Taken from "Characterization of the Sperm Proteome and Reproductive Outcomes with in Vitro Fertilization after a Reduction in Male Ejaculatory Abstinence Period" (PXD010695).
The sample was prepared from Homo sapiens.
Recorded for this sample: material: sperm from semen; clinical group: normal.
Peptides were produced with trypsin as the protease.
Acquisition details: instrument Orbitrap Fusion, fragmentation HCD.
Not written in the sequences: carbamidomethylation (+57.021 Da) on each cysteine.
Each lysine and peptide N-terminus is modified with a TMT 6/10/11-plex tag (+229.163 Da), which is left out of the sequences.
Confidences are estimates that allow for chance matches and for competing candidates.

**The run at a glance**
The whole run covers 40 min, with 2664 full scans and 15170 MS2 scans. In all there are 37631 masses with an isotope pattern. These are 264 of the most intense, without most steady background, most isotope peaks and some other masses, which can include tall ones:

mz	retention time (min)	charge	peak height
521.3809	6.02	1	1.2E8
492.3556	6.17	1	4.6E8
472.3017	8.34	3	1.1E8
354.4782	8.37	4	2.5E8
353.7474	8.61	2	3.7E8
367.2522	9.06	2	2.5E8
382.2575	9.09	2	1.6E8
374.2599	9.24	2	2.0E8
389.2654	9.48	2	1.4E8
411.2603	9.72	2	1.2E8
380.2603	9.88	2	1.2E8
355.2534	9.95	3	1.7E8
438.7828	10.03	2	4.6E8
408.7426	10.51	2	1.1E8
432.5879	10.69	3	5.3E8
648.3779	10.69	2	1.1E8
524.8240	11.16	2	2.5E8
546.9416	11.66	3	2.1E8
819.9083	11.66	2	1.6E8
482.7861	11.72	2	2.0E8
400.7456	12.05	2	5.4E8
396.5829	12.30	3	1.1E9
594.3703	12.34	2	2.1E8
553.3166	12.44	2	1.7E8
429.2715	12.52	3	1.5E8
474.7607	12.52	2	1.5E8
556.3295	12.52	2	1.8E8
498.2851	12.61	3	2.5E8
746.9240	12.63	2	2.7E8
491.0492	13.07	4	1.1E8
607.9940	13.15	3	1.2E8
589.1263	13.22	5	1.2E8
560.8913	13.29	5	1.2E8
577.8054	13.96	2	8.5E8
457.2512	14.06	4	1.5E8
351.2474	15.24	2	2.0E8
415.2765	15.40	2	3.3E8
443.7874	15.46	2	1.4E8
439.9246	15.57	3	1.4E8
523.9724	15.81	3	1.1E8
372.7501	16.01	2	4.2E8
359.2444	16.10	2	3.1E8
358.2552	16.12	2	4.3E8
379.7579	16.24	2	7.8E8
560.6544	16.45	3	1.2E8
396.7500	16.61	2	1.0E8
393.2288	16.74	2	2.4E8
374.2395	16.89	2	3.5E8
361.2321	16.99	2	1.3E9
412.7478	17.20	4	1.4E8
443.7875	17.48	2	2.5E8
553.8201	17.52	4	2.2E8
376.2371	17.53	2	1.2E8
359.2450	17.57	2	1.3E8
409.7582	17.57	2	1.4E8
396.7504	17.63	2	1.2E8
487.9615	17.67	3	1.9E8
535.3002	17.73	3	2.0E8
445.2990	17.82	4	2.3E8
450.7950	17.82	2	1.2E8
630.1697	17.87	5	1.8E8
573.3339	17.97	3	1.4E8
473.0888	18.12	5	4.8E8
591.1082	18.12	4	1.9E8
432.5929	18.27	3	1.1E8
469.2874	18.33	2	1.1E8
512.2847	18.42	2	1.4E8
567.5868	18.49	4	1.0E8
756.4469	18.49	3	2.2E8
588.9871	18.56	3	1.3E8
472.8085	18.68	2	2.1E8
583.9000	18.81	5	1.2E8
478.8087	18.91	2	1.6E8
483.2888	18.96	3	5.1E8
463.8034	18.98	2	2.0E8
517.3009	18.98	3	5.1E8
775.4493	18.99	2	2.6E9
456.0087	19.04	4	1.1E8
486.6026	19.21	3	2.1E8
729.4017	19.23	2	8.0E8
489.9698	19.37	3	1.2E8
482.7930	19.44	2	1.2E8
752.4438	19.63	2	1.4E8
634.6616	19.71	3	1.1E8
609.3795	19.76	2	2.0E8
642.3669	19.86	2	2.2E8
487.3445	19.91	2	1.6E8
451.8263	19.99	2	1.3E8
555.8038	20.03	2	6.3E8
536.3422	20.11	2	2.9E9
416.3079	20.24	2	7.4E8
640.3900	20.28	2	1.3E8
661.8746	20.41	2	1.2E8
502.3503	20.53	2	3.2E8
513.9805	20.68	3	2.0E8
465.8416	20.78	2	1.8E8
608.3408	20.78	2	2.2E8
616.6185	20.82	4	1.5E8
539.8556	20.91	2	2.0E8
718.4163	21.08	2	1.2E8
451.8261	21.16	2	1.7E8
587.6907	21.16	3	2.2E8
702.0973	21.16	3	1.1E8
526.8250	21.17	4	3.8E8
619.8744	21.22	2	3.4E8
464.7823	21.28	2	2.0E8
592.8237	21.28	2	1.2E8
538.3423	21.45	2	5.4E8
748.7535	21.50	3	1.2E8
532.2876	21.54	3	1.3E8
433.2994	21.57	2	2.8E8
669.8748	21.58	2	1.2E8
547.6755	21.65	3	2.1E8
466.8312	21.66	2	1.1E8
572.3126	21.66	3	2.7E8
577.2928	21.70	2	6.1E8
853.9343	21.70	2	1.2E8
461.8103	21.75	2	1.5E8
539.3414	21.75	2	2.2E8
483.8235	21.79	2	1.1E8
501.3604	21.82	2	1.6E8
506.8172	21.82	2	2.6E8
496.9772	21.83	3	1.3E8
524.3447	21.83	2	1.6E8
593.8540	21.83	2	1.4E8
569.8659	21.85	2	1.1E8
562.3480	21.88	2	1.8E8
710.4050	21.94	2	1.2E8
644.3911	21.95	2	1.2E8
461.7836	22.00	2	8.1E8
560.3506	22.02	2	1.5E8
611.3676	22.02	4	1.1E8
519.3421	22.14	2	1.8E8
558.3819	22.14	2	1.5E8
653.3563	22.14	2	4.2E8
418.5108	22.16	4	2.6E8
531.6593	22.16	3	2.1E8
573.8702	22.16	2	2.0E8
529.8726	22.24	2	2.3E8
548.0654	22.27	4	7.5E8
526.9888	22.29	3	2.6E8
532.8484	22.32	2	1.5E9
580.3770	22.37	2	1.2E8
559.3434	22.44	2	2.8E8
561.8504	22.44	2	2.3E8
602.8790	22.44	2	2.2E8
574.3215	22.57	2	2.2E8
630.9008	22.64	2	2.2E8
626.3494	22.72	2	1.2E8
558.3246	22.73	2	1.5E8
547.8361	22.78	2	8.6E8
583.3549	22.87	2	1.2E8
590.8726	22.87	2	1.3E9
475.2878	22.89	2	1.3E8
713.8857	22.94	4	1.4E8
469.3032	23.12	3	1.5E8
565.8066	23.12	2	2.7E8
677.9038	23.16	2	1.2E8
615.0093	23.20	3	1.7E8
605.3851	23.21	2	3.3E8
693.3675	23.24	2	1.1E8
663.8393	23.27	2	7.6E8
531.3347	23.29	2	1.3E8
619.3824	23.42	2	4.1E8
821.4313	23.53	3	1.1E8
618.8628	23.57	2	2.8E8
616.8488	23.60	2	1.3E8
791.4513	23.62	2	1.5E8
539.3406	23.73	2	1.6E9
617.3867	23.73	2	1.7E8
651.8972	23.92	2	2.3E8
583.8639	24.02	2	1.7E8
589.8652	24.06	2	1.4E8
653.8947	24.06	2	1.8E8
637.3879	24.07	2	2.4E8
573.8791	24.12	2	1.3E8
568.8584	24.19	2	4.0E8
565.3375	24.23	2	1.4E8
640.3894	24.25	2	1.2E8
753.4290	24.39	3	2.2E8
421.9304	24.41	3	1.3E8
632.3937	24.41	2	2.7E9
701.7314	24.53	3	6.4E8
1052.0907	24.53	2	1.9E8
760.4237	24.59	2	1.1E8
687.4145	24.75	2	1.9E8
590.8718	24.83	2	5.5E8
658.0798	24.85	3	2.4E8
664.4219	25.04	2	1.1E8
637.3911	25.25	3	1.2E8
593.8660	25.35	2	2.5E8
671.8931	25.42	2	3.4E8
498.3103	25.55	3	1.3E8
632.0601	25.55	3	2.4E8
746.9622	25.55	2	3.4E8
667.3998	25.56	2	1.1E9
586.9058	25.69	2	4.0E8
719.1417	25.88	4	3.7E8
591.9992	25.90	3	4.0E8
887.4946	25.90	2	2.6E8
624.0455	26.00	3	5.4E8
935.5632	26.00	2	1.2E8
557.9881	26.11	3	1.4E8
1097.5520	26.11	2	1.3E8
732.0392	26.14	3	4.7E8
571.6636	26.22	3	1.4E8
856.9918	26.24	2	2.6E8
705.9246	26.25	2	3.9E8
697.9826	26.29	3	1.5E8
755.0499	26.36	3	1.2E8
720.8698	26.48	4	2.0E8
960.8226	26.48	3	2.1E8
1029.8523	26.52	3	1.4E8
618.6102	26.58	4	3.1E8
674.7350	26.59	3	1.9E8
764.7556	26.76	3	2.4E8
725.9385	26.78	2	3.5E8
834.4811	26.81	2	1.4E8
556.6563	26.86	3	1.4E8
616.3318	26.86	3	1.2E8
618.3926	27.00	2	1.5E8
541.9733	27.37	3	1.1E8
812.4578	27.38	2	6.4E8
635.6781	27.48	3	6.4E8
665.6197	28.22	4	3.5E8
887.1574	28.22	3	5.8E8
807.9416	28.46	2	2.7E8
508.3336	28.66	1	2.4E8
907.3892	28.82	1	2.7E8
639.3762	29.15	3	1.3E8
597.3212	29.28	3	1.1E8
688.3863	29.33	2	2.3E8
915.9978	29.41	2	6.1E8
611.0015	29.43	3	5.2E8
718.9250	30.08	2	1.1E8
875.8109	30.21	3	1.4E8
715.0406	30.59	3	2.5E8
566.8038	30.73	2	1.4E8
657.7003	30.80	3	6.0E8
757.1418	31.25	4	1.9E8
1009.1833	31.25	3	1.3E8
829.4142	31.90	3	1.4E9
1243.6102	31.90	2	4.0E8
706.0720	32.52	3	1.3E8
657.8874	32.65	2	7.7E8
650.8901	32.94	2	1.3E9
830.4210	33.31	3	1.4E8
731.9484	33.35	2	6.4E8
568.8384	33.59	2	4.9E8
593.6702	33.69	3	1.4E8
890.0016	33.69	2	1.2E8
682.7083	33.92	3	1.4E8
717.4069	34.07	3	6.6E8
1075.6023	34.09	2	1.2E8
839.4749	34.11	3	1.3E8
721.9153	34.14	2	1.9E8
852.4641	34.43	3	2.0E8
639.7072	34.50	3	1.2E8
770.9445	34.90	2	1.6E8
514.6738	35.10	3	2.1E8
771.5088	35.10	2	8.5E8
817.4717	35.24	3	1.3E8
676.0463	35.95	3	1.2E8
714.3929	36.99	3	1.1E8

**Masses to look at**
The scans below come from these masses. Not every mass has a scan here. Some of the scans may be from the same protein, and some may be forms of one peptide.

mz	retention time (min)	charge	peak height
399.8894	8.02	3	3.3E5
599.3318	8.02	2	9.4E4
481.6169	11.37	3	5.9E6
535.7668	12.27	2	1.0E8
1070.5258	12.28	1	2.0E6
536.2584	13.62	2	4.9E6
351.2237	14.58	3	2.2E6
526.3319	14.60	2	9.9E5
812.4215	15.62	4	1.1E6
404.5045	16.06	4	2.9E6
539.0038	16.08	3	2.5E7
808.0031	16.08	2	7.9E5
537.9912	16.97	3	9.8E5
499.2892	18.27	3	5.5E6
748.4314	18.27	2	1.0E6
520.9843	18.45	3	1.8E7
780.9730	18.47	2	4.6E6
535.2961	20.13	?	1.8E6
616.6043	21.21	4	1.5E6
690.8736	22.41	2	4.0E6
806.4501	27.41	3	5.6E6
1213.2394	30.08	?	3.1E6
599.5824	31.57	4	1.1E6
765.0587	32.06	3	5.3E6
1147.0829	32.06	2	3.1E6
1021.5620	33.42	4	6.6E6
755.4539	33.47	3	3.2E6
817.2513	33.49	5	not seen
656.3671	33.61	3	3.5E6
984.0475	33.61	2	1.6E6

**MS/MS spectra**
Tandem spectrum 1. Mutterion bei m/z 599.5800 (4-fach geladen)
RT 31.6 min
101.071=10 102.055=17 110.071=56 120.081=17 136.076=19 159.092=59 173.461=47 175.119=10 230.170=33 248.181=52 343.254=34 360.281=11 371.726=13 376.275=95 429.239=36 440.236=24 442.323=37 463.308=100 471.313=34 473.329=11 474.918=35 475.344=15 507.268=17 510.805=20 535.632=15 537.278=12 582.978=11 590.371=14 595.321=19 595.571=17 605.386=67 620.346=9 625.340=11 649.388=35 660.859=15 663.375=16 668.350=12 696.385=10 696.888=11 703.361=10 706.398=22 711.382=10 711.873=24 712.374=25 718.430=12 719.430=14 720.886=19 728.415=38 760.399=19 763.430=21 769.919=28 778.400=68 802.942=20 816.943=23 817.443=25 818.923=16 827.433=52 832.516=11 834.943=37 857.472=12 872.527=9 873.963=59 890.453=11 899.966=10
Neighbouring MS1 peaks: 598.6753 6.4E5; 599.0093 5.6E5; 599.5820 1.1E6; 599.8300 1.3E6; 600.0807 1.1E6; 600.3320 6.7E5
Fragment matches: 110.071 is imm. H, 120.081 is imm. F, 136.076 is imm. Y, 159.092 is imm. W, 230.170 is cleaved tag, 343.254 is b1, 371.726 is b4++, 376.275 is y1, 429.239 is b5++, 442.323 is b2, 463.308 is y2, 474.918 is b9+++, 507.268 is b10+++, 582.978 is b12+++, 595.321 is p-NH3++++, 595.571 is p-NH3++++ isotope, 605.386 is b3, 649.388 is y3, 696.385 is y9++, 696.888 is y9++ isotope, 703.361 is b9-NH3++, 711.873 is b9++, 712.374 is b9++ isotope, 760.399 is b10++, 763.430 is y4, 769.919 is y10++, 816.943 is b11++, 817.443 is b11++ isotope, 818.923 is y11-NH3++, 827.433 is y11++, 857.472 is b5, 873.963 is b12++
Proposed sequence: LVYHDFFRDPLNWSK (firm, 99%)
Protein: Elongator complex protein 5 (ELP5, Q8TE02)

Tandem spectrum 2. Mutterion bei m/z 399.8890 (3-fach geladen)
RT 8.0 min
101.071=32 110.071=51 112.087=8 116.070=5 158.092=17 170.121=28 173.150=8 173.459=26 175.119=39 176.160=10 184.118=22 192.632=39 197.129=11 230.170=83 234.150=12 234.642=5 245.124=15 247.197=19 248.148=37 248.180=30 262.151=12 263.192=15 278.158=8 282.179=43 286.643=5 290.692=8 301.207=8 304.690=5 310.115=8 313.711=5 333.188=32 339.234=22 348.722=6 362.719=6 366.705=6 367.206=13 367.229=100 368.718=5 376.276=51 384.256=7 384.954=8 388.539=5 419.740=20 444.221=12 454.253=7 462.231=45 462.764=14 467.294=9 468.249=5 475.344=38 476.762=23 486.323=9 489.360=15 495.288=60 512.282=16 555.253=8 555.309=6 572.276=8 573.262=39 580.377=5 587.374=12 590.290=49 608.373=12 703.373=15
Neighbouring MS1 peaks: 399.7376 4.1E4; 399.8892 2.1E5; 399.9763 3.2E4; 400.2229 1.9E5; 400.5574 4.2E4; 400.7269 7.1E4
Fragment matches: 101.071 is imm. Q, 110.071 is imm. H, 112.087 is imm. R-NH3, 158.092 is y1-NH3, 175.119 is y1, 184.118 is b1++, 230.170 is cleaved tag, 245.124 is y2-NH3, 248.148 is b2++, 262.151 is y2, 286.643 is y5-H2O++, 304.690 is b3++, 333.188 is y3, 339.234 is a1, 367.229 is b1, 368.718 is b4++, 444.221 is y4-H2O, 462.231 is y4, 467.294 is a2, 495.288 is b2, 572.276 is y5-H2O, 573.262 is y5-NH3, 580.377 is a3, 590.290 is y5, 608.373 is b3, 703.373 is y6
Proposed sequence: HQLQEASR (firm, 99%)
Protein: Clustered mitochondria protein homolog (CLUH, O75153)

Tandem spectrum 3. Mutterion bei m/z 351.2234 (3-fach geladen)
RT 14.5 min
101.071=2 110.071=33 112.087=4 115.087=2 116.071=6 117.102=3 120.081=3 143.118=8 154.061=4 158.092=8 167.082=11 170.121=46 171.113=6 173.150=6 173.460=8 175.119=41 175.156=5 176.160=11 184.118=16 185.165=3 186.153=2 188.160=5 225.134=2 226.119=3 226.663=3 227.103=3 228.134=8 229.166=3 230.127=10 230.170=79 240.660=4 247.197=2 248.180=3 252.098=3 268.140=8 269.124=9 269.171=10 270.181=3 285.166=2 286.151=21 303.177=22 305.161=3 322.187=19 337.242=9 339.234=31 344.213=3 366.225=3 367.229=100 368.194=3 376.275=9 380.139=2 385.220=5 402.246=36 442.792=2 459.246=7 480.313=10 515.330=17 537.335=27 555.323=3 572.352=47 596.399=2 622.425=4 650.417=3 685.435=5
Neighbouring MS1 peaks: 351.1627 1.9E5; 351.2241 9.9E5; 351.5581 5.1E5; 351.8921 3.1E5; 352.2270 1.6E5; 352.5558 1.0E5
Fragment matches: 101.071 is imm. Q, 110.071 is imm. H, 112.087 is imm. R-NH3, 143.118 is int(LG-CO), 158.092 is y1-NH3, 171.113 is int(LG), 175.119 is y1, 184.118 is b1++, 228.134 is int(VQ), 230.170 is cleaved tag, 240.660 is b2++, 269.171 is b3++, 270.181 is int(GLV), 285.166 is y2-H2O, 286.151 is y2-NH3, 303.177 is y2, 339.234 is a1, 367.229 is b1, 385.220 is y3-NH3, 402.246 is y3, 480.313 is b2, 515.330 is y4, 537.335 is b3, 555.323 is y5-NH3, 572.352 is y5, 622.425 is a4, 650.417 is b4, 685.435 is y6
Proposed sequence: HLGLVQR (firm, 99%)
Protein: 2-5A-dependent ribonuclease (RNASEL, Q05823)

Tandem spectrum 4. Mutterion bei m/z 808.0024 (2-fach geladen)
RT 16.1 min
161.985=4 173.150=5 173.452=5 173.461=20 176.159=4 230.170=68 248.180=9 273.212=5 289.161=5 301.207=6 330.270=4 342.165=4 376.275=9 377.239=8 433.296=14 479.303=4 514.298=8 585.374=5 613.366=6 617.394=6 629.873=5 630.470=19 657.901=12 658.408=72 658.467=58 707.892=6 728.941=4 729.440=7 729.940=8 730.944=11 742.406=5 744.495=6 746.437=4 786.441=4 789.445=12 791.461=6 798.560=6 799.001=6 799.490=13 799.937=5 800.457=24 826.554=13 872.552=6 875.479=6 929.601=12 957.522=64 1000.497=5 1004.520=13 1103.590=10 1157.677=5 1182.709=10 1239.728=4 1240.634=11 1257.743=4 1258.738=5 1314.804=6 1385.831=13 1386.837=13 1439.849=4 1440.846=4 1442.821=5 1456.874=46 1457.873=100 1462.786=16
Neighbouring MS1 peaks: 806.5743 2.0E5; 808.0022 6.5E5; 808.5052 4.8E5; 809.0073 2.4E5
Fragment matches: 230.170 is cleaved tag, 273.212 is a1, 301.207 is b1, 376.275 is y1, 433.296 is y2, 479.303 is b5++, 630.470 is a2, 657.901 is y8++, 658.408 is y4, 658.467 is b2, 789.445 is y5, 798.560 is a4, 799.001 is p-H2O++, 799.490 is p-NH3++, 826.554 is b4, 1182.709 is b7, 1239.728 is b8, 1314.804 is y8
Proposed sequence: AKPAMPQGK (firm, 99%)
Protein: a variant or close relative of ATP-citrate synthase (ACLY, P53396)

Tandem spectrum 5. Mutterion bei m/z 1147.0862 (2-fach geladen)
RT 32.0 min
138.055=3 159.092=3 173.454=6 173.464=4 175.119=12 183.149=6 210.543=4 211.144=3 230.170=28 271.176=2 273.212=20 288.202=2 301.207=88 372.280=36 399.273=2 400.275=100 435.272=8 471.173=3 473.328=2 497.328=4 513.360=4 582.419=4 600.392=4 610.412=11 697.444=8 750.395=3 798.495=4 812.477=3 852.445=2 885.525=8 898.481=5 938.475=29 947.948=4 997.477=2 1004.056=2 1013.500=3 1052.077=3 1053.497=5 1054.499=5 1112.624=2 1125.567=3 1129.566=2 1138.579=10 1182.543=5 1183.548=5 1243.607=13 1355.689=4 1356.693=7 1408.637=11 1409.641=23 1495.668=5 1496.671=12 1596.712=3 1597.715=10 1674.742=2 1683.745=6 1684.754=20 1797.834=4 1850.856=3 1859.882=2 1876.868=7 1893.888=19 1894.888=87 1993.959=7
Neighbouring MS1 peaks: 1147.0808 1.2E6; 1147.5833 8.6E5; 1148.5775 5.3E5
Fragment matches: 159.092 is imm. W, 175.119 is y1, 183.149 is int(PI-CO), 211.144 is int(PI), 230.170 is cleaved tag, 271.176 is y2-NH3, 273.212 is a1, 288.202 is y2, 301.207 is b1, 372.280 is a2, 400.275 is b2, 435.272 is y3, 471.173 is int(PEED), 497.328 is b3, 582.419 is a4, 610.412 is b4, 697.444 is b5, 750.395 is y5, 798.495 is b6, 885.525 is b7, 938.475 is y7, 1053.497 is y8, 1054.499 is y8 isotope, 1182.543 is y9, 1183.548 is y9 isotope, 1355.689 is b11, 1408.637 is y11, 1495.668 is y12, 1596.712 is y13, 1683.745 is y14, 1876.868 is y16-NH3, 1893.888 is y16
Proposed sequence: AVPISTSPEEDSTWEFLR (firm, 99%)
Protein: Spermine synthase (SMS, P52788)

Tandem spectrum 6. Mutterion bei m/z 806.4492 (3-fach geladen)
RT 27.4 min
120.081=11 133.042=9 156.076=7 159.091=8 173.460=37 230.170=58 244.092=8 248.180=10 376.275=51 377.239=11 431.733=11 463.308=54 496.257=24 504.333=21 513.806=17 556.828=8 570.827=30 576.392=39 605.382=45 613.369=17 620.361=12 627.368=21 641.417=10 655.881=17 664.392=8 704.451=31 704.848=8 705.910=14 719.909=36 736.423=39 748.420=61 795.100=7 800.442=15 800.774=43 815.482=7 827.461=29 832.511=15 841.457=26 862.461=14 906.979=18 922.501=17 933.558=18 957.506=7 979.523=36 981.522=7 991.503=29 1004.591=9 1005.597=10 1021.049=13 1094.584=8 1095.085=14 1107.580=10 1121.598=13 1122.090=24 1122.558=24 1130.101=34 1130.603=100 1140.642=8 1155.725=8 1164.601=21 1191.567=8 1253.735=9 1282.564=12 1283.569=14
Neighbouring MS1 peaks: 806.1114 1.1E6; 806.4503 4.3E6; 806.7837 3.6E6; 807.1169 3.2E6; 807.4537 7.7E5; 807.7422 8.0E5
Fragment matches: 120.081 is imm. F, 159.091 is imm. W, 230.170 is cleaved tag, 244.092 is int(EN), 376.275 is y1, 377.239 is b1, 504.333 is y2, 513.806 is b4++, 570.827 is b5++, 605.382 is y3, 627.368 is b6++, 655.881 is b7++, 719.909 is b8++, 736.423 is y4, 748.420 is b9++, 800.442 is p-H2O+++, 800.774 is p-NH3+++, 841.457 is b10++, 906.979 is b11++, 922.501 is y5, 957.506 is b12++, 979.523 is y6, 1021.049 is y13++, 1107.580 is y7, 1140.642 is b5, 1164.601 is y8, 1253.735 is b6
Proposed sequence: FYKENLGQGWMTQK (firm, 99%)
Protein: Epoxide hydrolase 1 (EPHX1, P07099)

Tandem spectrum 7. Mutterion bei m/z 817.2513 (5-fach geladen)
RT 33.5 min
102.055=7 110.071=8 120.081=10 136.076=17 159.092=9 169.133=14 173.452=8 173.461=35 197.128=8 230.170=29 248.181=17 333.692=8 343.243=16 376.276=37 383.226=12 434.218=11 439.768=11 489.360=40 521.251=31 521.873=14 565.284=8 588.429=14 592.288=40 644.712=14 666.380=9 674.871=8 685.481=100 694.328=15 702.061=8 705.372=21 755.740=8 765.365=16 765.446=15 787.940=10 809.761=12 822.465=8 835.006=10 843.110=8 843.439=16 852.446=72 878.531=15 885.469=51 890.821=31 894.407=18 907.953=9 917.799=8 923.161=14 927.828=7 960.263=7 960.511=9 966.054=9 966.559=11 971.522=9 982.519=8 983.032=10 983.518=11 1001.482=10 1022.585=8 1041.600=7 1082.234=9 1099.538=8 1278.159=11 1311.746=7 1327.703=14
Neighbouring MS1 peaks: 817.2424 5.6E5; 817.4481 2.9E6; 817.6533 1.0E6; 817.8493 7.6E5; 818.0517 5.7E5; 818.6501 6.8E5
Fragment matches: 102.055 is imm. E, 136.076 is imm. Y, 169.133 is int(PV-CO), 197.128 is int(PV), 230.170 is cleaved tag, 343.243 is y4++, 376.276 is y1, 489.360 is y2, 588.429 is y3, 644.712 is b11+++, 685.481 is y4, 702.061 is b13+++, 787.940 is b10++, 809.761 is b15+++, 852.446 is b16+++, 885.469 is b17+++, 923.161 is b18+++, 966.559 is b11++, 1278.159 is b16++, 1327.703 is b17++
Proposed sequence: KTCGDVLDNLKGDCYQVLIEDCIPVLK (good, 90%)
Protein: Spermine synthase (SMS, P52788)

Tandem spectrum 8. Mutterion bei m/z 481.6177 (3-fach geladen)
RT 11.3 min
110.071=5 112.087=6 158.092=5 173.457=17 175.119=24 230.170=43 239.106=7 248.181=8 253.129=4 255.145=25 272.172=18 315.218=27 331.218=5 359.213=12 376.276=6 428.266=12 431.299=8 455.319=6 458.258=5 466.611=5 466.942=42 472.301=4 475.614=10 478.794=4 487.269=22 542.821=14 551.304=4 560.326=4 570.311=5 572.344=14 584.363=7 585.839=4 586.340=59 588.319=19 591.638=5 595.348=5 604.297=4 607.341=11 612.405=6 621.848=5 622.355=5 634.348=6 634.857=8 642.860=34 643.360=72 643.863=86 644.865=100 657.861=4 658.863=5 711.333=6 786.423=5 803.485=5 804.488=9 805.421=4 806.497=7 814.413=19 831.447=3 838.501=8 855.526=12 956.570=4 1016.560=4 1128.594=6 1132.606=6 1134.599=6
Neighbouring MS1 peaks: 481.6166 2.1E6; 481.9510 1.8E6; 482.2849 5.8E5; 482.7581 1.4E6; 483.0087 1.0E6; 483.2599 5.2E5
Fragment matches: 112.087 is imm. R-NH3, 158.092 is y1-NH3, 175.119 is y1, 230.170 is cleaved tag, 255.145 is y2-NH3, 272.172 is y2, 315.218 is y3++, 331.218 is a1, 359.213 is b1, 428.266 is y5++, 475.614 is p-H2O+++, 478.794 is y6++, 487.269 is b2, 542.821 is y7++, 560.326 is a3, 570.311 is b3-H2O, 584.363 is int(PEK), 586.340 is b6++, 588.319 is b3, 612.405 is y3-NH3, 786.423 is a5, 814.413 is b5, 838.501 is y5-NH3, 855.526 is y5, 956.570 is y6
Proposed sequence: EQTPEKPR (firm, 99%)
Protein: Isoform 2 of DnaJ homolog subfamily A member 4 (DNAJA4, Q8WW22-2)

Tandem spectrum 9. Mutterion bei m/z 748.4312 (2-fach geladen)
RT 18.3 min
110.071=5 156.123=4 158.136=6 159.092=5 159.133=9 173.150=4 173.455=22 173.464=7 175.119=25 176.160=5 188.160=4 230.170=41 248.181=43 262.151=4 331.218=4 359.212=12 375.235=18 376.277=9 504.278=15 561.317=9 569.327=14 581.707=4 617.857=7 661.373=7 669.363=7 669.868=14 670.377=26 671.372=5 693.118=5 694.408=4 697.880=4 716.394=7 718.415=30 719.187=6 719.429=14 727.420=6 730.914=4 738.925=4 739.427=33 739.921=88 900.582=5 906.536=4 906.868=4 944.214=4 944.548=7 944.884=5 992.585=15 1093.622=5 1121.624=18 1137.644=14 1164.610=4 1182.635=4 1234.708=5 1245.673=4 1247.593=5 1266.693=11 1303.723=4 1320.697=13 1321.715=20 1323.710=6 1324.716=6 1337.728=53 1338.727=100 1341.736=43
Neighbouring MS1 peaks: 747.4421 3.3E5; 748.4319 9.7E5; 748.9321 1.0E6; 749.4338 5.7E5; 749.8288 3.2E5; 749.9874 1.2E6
Fragment matches: 175.119 is y1, 230.170 is cleaved tag, 262.151 is y2, 331.218 is a1, 359.212 is b1, 375.235 is y3, 504.278 is y4, 561.317 is b5++, 569.327 is y7++, 617.857 is b6++, 661.373 is b7++, 739.427 is p-H2O++, 739.921 is p-NH3++, 992.585 is b4, 1093.622 is a5, 1121.624 is b5, 1137.644 is y7, 1234.708 is b6, 1303.723 is b7-H2O
Proposed sequence: EFKEEISR (firm, 99%)
Protein: Ubiquilin-4 (UBQLN4, Q9NRR5)

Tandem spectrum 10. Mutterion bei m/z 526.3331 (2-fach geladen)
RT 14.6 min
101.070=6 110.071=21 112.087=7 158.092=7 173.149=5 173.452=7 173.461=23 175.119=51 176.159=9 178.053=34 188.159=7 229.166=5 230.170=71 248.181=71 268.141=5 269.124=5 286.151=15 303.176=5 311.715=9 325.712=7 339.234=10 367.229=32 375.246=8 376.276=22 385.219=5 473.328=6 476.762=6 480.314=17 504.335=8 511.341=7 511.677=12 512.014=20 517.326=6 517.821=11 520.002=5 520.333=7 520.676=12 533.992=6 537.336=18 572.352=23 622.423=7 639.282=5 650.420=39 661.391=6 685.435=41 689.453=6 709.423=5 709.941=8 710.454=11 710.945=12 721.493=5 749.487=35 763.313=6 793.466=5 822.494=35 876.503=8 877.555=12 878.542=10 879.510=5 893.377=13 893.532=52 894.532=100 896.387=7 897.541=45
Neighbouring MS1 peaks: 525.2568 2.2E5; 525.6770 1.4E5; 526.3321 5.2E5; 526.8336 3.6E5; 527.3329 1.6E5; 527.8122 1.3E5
Same neutral mass as scan 3, in a different charge state and at about the same time. The peaks in common include that scan's b1, b2, b3, b4, y1, y2, y5 and y6.
Fragment matches: 101.070 is imm. Q, 110.071 is imm. H, 112.087 is imm. R-NH3, 158.092 is y1-NH3, 175.119 is y1, 230.170 is cleaved tag, 286.151 is y2-NH3, 303.176 is y2, 325.712 is b4++, 339.234 is a1, 367.229 is b1, 375.246 is b5++, 385.219 is y3-NH3, 480.314 is b2, 517.326 is p-H2O++, 517.821 is p-NH3++, 537.336 is b3, 572.352 is y5, 622.423 is a4, 650.420 is b4, 685.435 is y6, 721.493 is a5, 749.487 is b5, 877.555 is b6
Proposed sequence: HLGLVQR (firm, 99%)
Protein: 2-5A-dependent ribonuclease (RNASEL, Q05823)

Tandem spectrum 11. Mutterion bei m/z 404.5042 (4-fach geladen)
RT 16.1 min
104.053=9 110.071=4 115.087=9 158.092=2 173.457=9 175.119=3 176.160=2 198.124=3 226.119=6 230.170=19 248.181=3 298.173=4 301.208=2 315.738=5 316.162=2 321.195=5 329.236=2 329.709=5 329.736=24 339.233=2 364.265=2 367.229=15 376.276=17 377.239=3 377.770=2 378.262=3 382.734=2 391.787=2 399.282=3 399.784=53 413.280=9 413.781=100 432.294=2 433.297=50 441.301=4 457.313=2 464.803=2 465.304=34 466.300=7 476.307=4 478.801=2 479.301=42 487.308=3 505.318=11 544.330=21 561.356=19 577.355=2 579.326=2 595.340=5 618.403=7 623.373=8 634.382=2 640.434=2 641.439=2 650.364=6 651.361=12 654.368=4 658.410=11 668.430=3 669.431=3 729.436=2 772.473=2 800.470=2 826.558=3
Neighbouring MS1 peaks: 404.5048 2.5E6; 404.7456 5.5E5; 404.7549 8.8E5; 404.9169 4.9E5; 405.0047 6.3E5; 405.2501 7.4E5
The same neutral mass as scan 4, in a different charge state and at about the same time. Recurring here: that scan's b1, b4, b5++, y1, y2 and y4.
Fragment matches: 104.053 is imm. M, 198.124 is int(PQ-CO), 226.119 is int(PQ), 230.170 is cleaved tag, 301.208 is b1, 321.195 is y4-NH3++, 329.709 is y4++, 329.736 is b2++, 376.276 is y1, 378.262 is b3++, 413.781 is b4++, 433.297 is y2, 479.301 is b5++, 544.330 is y3-NH3, 561.356 is y3, 641.439 is b2-NH3, 658.410 is y4, 826.558 is b4
Proposed sequence: AKPAMPQGK (firm, 99%)
Protein: a variant or close relative of ATP-citrate synthase (ACLY, P53396)

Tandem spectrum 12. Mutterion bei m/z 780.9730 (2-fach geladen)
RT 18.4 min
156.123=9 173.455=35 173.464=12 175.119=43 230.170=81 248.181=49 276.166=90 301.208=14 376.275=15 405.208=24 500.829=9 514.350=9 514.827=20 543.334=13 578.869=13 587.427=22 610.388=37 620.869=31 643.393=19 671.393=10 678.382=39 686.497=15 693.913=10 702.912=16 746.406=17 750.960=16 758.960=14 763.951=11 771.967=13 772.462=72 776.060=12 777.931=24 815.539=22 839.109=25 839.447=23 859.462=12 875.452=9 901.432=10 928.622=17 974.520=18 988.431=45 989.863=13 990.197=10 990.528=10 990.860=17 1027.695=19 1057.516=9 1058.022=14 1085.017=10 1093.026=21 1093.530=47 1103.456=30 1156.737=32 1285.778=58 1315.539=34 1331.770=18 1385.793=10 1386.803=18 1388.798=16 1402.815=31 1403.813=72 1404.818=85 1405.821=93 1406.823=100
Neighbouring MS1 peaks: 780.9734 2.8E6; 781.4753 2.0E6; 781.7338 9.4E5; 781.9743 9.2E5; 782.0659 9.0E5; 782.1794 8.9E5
Fragment matches: 175.119 is y1, 230.170 is cleaved tag, 276.166 is y2, 405.208 is y3, 514.350 is b5++, 578.869 is b6++, 587.427 is b1, 643.393 is b7++, 686.497 is b2, 693.913 is b8++, 746.406 is y6, 771.967 is p-H2O++, 772.462 is p-NH3++, 815.539 is b3, 875.452 is y7, 928.622 is b4, 974.520 is y8, 1027.695 is b5, 1156.737 is b6, 1285.778 is b7
Proposed sequence: KVELVEETR (firm, 99%)
Protein: Regulator of G-protein signaling 22 (RGS22, Q8NE09)
Probable co-eluting peptide: ALEQKPDDAQYYCQR [z=3] - 543.334 is b3, 671.393 is b4, 988.431 is y7, 1103.456 is y8, 1315.539 is y10

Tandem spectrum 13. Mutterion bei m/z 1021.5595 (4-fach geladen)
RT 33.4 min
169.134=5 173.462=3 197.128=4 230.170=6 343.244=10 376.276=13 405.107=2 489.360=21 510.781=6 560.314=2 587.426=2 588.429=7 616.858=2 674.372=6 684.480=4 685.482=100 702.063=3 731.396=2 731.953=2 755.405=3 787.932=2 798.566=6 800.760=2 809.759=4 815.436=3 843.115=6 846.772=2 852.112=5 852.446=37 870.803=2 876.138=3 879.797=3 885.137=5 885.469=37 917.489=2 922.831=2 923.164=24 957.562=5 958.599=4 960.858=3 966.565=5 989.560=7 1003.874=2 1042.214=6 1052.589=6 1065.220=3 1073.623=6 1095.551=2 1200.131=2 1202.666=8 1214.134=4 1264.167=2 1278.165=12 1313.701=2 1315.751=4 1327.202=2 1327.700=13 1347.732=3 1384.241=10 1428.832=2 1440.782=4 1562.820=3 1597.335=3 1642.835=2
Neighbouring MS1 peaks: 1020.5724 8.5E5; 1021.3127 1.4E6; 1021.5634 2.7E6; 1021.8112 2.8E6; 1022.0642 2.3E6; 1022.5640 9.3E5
Fragment matches: 169.134 is int(PV-CO), 197.128 is int(PV), 230.170 is cleaved tag, 343.244 is y4++, 376.276 is y1, 405.107 is int(EDC), 489.360 is y2, 510.781 is b5++, 560.314 is b6++, 587.426 is b1, 588.429 is y3, 616.858 is b7++, 674.372 is b8++, 685.482 is y4, 702.063 is b13+++, 731.396 is b9++, 755.405 is b14+++, 787.932 is b10++, 798.566 is y5, 809.759 is b15+++, 852.446 is b16+++, 885.469 is b17+++, 923.164 is b18+++, 957.562 is b11-H2O++, 958.599 is y6, 960.858 is b19+++, 966.565 is b11++, 1003.874 is b20+++, 1042.214 is b21+++, 1052.589 is b13++, 1073.623 is y7, 1095.551 is b22+++, 1202.666 is y8, 1214.134 is b15++, 1278.165 is b16++, 1315.751 is y9, 1327.700 is b17++, 1347.732 is b8, 1384.241 is b18++, 1428.832 is y10, 1440.782 is b19++, 1562.820 is b21++, 1642.835 is b22++
Proposed sequence: KTCGDVLDNLKGDCYQVLIEDCIPVLK with an M+1 precursor (firm, 99%)
Protein: Spermine synthase (SMS, P52788)

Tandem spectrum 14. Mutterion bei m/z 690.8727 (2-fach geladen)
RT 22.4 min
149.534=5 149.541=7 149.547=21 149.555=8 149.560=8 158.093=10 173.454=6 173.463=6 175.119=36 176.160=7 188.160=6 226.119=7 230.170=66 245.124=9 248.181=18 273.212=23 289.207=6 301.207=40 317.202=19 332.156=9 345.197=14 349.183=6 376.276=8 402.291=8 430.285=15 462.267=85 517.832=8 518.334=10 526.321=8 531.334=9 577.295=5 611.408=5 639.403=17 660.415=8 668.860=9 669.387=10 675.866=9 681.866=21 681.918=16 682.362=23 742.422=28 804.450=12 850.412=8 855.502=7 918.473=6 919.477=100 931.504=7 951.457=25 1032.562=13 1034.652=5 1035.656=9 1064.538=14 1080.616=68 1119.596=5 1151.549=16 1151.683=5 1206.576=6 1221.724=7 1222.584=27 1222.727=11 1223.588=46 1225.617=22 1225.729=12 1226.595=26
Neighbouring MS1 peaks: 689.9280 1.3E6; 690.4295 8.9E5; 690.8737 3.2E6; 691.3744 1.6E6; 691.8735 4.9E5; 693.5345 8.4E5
Fragment matches: 158.093 is y1-NH3, 175.119 is y1, 230.170 is cleaved tag, 245.124 is y2-NH3, 289.207 is a1, 317.202 is b1, 332.156 is y3-NH3, 349.183 is y3, 402.291 is a2, 430.285 is b2, 462.267 is y4, 531.334 is b3, 577.295 is y5, 681.866 is p-H2O++, 682.362 is p-NH3++, 804.450 is b5, 850.412 is y7, 919.477 is b6, 951.457 is y8, 1032.562 is b7, 1064.538 is y9, 1119.596 is b8
Proposed sequence: SITCLDISSR (firm, 99%)
Protein: Proteasomal ATPase-associated factor 1 (PAAF1, Q9BRP4)
Probable co-eluting peptide: APQLPGVSNIR [z=2] - 526.321 is b3, 639.403 is b4, 742.422 is y7, 855.502 is y8, 1080.616 is y10

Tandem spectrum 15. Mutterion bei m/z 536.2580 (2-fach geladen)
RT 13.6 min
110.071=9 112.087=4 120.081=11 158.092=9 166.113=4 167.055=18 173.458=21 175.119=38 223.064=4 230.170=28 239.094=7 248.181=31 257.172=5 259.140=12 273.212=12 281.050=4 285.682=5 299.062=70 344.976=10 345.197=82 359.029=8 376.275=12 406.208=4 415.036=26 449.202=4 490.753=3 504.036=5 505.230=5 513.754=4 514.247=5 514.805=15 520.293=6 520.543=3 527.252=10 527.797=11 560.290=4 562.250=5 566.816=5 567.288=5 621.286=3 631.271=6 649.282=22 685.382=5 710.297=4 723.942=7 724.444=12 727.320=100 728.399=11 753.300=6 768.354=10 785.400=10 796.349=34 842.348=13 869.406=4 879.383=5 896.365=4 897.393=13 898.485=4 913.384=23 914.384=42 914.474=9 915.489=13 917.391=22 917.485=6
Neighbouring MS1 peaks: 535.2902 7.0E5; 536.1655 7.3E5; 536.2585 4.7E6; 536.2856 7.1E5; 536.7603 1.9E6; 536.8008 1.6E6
Fragment matches: 112.087 is imm. R-NH3, 120.081 is imm. F, 158.092 is y1-NH3, 175.119 is y1, 230.170 is cleaved tag, 259.140 is y2-NH3, 345.197 is b1, 406.208 is y3-NH3, 505.230 is b2, 527.252 is p-H2O++, 562.250 is b3, 567.288 is y5, 621.286 is a4, 631.271 is b4-H2O, 649.282 is b4, 710.297 is y6-NH3, 727.320 is y6, 768.354 is a5, 796.349 is b5, 869.406 is a6, 879.383 is b6-H2O, 897.393 is b6
Proposed sequence: N[Deamidated]CGSFTR (firm, 99%)
Protein: ATP-citrate synthase (ACLY, P53396)

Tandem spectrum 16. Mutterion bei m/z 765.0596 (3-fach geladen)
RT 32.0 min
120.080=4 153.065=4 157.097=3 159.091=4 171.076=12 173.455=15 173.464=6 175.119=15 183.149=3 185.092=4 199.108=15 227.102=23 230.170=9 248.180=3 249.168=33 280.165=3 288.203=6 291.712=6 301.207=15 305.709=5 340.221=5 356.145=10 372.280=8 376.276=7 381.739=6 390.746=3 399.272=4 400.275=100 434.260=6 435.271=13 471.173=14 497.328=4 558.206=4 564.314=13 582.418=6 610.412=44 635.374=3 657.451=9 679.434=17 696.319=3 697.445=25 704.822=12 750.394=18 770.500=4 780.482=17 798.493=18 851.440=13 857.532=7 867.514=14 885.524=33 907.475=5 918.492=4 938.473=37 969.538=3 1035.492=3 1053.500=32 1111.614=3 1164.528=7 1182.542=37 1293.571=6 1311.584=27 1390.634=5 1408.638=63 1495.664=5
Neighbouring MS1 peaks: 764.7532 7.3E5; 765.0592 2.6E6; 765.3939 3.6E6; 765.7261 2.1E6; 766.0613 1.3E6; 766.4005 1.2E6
The same neutral mass as scan 5, in a different charge state and at about the same time. Recurring here: that scan's y2, y3, y5, y7, y8, y9, y11 and y12.
Fragment matches: 120.080 is imm. F, 157.097 is int(SP-CO), 159.091 is imm. W, 175.119 is y1, 185.092 is int(SP), 199.108 is int(PE-CO), 227.102 is int(PE), 230.170 is cleaved tag, 288.203 is y2, 301.207 is b1, 356.145 is int(PEE), 372.280 is a2, 400.275 is b2, 435.271 is y3, 471.173 is int(PEED), 497.328 is b3, 558.206 is int(PEEDS), 564.314 is y4, 582.418 is a4, 610.412 is b4, 679.434 is b5-H2O, 697.445 is b5, 704.822 is y11++, 750.394 is y5, 770.500 is a6, 780.482 is b6-H2O, 798.493 is b6, 851.440 is y6, 857.532 is a7, 867.514 is b7-H2O, 885.524 is b7, 938.473 is y7, 1035.492 is y8-H2O, 1053.500 is y8, 1111.614 is b9, 1164.528 is y9-H2O, 1182.542 is y9, 1293.571 is y10-H2O, 1311.584 is y10, 1390.634 is y11-H2O, 1408.638 is y11, 1495.664 is y12
Proposed sequence: AVPISTSPEEDSTWEFLR (firm, 99%)
Protein: Spermine synthase (SMS, P52788)

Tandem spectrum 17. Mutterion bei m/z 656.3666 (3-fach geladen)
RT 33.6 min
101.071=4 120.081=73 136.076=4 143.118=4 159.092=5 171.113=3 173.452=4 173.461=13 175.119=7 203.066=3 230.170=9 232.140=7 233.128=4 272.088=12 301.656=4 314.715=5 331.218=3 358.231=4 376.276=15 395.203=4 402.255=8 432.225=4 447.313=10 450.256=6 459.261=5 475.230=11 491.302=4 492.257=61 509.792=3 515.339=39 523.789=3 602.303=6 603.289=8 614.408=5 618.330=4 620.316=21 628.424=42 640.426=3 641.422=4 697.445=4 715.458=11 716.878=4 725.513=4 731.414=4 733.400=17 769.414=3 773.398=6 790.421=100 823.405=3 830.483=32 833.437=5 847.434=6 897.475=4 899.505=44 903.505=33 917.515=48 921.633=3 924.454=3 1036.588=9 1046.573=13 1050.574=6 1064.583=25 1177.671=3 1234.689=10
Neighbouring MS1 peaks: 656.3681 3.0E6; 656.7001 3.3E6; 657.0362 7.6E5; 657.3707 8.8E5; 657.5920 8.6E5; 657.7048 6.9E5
Fragment matches: 101.071 is imm. Q, 120.081 is imm. F, 136.076 is imm. Y, 143.118 is int(LG-CO), 171.113 is int(LG), 175.119 is y1, 203.066 is int(SD), 230.170 is cleaved tag, 232.140 is y2, 331.218 is b1, 395.203 is y3, 402.255 is b2, 475.230 is y4-NH3, 492.257 is y4, 515.339 is b3, 603.289 is y5-NH3, 620.316 is y5, 628.424 is b4, 697.445 is b5-H2O, 715.458 is b5, 733.400 is y6, 773.398 is y7-NH3, 790.421 is y7, 830.483 is b6, 899.505 is b7-H2O, 903.505 is y8, 917.515 is b7, 1036.588 is a8, 1046.573 is b8-H2O, 1050.574 is y9, 1064.583 is b8, 1177.671 is b9, 1234.689 is b10
Proposed sequence: TALLSDSFLGLQPYGR (firm, 99%)
Protein: Regulator of G-protein signaling 22 (RGS22, Q8NE09)

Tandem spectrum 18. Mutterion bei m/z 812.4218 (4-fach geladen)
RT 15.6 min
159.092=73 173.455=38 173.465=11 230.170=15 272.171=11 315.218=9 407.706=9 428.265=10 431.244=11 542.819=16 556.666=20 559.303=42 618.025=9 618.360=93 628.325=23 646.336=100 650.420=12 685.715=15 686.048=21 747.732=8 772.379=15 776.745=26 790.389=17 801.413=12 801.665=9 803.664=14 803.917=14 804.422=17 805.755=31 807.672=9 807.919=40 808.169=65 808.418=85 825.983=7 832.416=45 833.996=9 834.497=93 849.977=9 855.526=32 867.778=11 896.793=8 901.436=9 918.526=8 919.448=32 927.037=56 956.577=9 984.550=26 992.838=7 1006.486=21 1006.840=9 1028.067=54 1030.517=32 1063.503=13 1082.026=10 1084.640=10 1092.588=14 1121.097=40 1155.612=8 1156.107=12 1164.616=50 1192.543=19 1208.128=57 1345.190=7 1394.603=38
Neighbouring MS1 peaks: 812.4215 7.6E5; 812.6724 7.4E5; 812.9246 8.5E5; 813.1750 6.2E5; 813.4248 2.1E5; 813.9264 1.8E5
Compared with scan 8, the neutral mass is about 1803.83 Da heavier. Recurring here: scan 8's y2, y3++, y5, y5++, y6 and y7++.
Fragment matches: 159.092 is imm. W, 230.170 is cleaved tag, 272.171 is y2, 315.218 is y3++, 428.265 is y5++, 431.244 is b3, 542.819 is y7++, 556.666 is y10+++, 559.303 is b4, 618.360 is y12+++, 628.325 is b5-H2O, 646.336 is b5, 685.715 is y14+++, 686.048 is y14+++ isotope, 747.732 is y16+++, 776.745 is y17+++, 804.422 is a6, 805.755 is y18+++, 807.919 is p-H2O++++, 808.169 is p-NH3++++, 808.418 is p-NH3++++ isotope, 825.983 is y10-NH3++, 832.416 is b6, 834.497 is y10++, 855.526 is y5, 867.778 is y19+++, 896.793 is y20+++, 901.436 is b7-H2O, 918.526 is y12-NH3++, 919.448 is b7, 927.037 is y12++, 956.577 is y6, 984.550 is y13++, 1006.486 is b8, 1028.067 is y14++, 1063.503 is b9, 1082.026 is b17++, 1084.640 is y7, 1092.588 is y15++, 1121.097 is y16++, 1155.612 is y17-H2O++, 1156.107 is y17-NH3++, 1164.616 is y17++, 1192.543 is b10, 1208.128 is y18++, 1394.603 is b12
Proposed sequence: GGSQSWSSGESDGQPKEQTPEKPR (firm, 99%)
Protein: Isoform 2 of DnaJ homolog subfamily A member 4 (DNAJA4, Q8WW22-2)

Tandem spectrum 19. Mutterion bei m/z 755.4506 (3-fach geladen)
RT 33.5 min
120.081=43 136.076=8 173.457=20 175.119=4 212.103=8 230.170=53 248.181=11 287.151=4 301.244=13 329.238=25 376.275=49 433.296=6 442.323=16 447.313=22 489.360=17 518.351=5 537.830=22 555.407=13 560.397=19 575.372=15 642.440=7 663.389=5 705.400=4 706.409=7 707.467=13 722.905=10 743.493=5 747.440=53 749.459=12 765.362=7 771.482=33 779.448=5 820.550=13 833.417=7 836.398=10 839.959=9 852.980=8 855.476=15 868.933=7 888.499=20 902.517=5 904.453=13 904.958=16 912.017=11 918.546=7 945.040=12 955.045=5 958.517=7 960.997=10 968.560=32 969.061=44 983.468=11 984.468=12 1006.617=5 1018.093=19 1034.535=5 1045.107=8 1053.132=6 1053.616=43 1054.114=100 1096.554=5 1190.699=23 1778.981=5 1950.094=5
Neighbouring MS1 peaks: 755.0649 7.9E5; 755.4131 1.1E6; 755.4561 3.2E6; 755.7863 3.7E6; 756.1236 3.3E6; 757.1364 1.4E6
Fragment matches: 120.081 is imm. F, 230.170 is cleaved tag, 301.244 is a1, 329.238 is b1, 376.275 is y1, 442.323 is b2, 489.360 is y2, 537.830 is b7++, 555.407 is b3, 560.397 is y3, 642.440 is b4, 707.467 is y4, 722.905 is b11++, 747.440 is y11++, 771.482 is b5, 779.448 is b12++, 820.550 is y5, 852.980 is b13++, 855.476 is y13++, 888.499 is b14++, 912.017 is y14++, 918.546 is b6, 945.040 is b15++, 968.560 is y15++, 969.061 is y15++ isotope, 1006.617 is y7, 1190.699 is y9
Proposed sequence: VLLSEFRPSGELFAIK (firm, 99%)
Protein: Serine/threonine-protein kinase N1 (PKN1, Q16512)

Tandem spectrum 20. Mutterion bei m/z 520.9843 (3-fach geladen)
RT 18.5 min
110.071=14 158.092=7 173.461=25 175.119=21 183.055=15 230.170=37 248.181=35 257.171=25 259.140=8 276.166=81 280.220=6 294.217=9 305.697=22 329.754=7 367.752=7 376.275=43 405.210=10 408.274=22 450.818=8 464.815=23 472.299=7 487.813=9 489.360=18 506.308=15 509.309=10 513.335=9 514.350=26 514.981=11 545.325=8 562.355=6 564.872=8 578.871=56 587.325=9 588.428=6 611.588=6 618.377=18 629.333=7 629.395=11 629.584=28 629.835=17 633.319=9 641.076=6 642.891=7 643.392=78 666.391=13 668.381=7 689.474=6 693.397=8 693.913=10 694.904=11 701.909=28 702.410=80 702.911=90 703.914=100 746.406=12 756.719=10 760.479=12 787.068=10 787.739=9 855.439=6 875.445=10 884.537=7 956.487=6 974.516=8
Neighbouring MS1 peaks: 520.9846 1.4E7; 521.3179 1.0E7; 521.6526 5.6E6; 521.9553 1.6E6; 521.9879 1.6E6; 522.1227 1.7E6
The same neutral mass as scan 12, in a different charge state and at about the same time. Shared peaks include that scan's b7++, b8++, y1, y2, y3, y6, y7 and y8.
Fragment matches: 158.092 is y1-NH3, 175.119 is y1, 230.170 is cleaved tag, 259.140 is y2-NH3, 276.166 is y2, 294.217 is b1++, 405.210 is y3, 408.274 is b3++, 464.815 is b4++, 514.350 is b5++, 514.981 is p-H2O+++, 578.871 is b6++, 633.319 is y5, 643.392 is b7++, 693.913 is b8++, 746.406 is y6, 875.445 is y7, 974.516 is y8
Proposed sequence: KVELVEETR (firm, 99%)
Protein: Regulator of G-protein signaling 22 (RGS22, Q8NE09)

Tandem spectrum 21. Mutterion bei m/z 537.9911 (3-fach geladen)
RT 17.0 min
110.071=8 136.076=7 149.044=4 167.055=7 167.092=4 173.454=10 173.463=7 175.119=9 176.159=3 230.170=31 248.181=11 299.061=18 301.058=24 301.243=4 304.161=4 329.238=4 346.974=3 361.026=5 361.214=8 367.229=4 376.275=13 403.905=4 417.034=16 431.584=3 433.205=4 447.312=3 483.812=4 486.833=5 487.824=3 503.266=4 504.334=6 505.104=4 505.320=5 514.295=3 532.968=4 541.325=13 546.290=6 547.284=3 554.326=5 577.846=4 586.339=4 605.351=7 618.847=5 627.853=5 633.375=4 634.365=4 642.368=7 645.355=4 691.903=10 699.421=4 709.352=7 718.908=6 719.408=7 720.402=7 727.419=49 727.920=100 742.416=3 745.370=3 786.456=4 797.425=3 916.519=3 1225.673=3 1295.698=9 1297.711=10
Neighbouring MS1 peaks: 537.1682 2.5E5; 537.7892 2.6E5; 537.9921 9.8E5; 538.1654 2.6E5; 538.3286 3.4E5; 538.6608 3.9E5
Fragment matches: 136.076 is imm. Y, 230.170 is cleaved tag, 301.243 is a1, 329.238 is b1, 376.275 is y1, 505.320 is y2, 554.326 is b5++, 577.846 is y5++, 618.847 is b6++, 634.365 is y3, 642.368 is y6++, 797.425 is y4
Proposed sequence: VEKYEEK (good, 90%)
Protein: Bridging integrator 3 (BIN3, Q9NQY0)

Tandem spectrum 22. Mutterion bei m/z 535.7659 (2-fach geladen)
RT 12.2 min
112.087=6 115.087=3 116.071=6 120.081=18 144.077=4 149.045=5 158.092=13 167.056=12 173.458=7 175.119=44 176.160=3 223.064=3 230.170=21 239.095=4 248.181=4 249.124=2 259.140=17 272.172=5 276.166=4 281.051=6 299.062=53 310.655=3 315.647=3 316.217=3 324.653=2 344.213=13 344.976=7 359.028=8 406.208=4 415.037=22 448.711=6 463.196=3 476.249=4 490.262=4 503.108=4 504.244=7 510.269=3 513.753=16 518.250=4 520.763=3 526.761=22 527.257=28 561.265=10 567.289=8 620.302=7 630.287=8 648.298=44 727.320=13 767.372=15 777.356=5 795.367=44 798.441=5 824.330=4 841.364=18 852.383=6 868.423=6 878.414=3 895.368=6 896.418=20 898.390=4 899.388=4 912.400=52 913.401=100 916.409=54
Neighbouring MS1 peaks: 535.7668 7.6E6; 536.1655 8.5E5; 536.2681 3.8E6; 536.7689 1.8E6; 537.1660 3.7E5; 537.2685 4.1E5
Relative to scan 15, the neutral mass is about 0.98 Da lighter. The peaks in common include scan 15's y1, y5 and y6. Moved by the same mass: scan 15's b1 to 344.213, b2 to 504.244, b3 to 561.265, b4 to 648.298, b5 to 795.367.
Fragment matches: 112.087 is imm. R-NH3, 120.081 is imm. F, 158.092 is y1-NH3, 175.119 is y1, 230.170 is cleaved tag, 259.140 is y2-NH3, 276.166 is y2, 316.217 is a1, 344.213 is b1, 406.208 is y3-NH3, 476.249 is a2, 504.244 is b2, 510.269 is y4, 526.761 is p-H2O++, 527.257 is p-NH3++, 561.265 is b3, 567.289 is y5, 620.302 is a4, 630.287 is b4-H2O, 648.298 is b4, 727.320 is y6, 767.372 is a5, 777.356 is b5-H2O, 795.367 is b5, 868.423 is a6, 896.418 is b6
Proposed sequence: NCGSFTR (firm, 99%)
Protein: ATP-citrate synthase (ACLY, P53396)

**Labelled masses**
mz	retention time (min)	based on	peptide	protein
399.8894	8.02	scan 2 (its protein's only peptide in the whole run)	HQLQEASR	CLUH (rests on one peptide)
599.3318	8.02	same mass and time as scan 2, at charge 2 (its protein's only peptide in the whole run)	HQLQEASR	CLUH (rests on one peptide)
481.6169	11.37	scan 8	EQTPEKPR	DNAJA4
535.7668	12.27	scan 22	NCGSFTR	ACLY
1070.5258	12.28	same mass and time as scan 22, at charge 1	NCGSFTR	ACLY
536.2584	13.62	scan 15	N[Deamidated]CGSFTR	ACLY
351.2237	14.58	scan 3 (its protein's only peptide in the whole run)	HLGLVQR	RNASEL (rests on one peptide)
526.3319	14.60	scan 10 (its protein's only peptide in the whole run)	HLGLVQR	RNASEL (rests on one peptide)
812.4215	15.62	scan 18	GGSQSWSSGESDGQPKEQTPEKPR	DNAJA4
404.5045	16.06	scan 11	AKPAMPQGK	a variant or close relative of ACLY
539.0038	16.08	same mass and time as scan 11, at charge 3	AKPAMPQGK	a variant or close relative of ACLY
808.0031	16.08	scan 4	AKPAMPQGK	a variant or close relative of ACLY
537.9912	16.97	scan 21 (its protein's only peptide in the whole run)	VEKYEEK	BIN3 (rests on one peptide)
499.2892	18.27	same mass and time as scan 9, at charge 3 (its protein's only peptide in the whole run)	EFKEEISR	UBQLN4 (rests on one peptide)
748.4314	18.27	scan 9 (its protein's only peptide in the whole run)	EFKEEISR	UBQLN4 (rests on one peptide)
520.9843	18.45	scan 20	KVELVEETR	RGS22
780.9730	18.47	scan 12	KVELVEETR	RGS22
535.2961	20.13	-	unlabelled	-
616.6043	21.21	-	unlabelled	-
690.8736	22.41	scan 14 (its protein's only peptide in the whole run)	SITCLDISSR	PAAF1 (rests on one peptide)
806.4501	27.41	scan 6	FYKENLGQGWMTQK	EPHX1
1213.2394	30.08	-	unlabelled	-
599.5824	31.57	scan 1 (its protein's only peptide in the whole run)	LVYHDFFRDPLNWSK	ELP5 (rests on one peptide)
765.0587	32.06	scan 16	AVPISTSPEEDSTWEFLR	SMS
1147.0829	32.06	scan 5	AVPISTSPEEDSTWEFLR	SMS
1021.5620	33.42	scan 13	KTCGDVLDNLKGDCYQVLIEDCIPVLK with an M+1 precursor	SMS
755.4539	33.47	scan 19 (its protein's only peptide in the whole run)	VLLSEFRPSGELFAIK	PKN1 (rests on one peptide)
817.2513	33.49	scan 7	KTCGDVLDNLKGDCYQVLIEDCIPVLK	SMS
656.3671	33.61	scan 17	TALLSDSFLGLQPYGR	RGS22
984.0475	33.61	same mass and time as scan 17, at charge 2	TALLSDSFLGLQPYGR	RGS22

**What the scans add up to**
- Scans 4, 11, 15 and 22: 2 peptides of ATP-citrate synthase (ACLY, P53396) or of its close relatives.
- Scans 5, 7, 13 and 16: 2 peptides of Spermine synthase (SMS, P52788). These scans cover residues 235-261 and 279-296 of its 366 residues.
- Scans 8 and 18: 2 peptides of Isoform 2 of DnaJ homolog subfamily A member 4 (DNAJA4, Q8WW22-2). These scans cover residues 4-27 of its 426 residues.
- Scans 12, 17 and 20: 2 peptides of Regulator of G-protein signaling 22 (RGS22, Q8NE09). These scans cover residues 787-795 and 1189-1204 of its 1264 residues.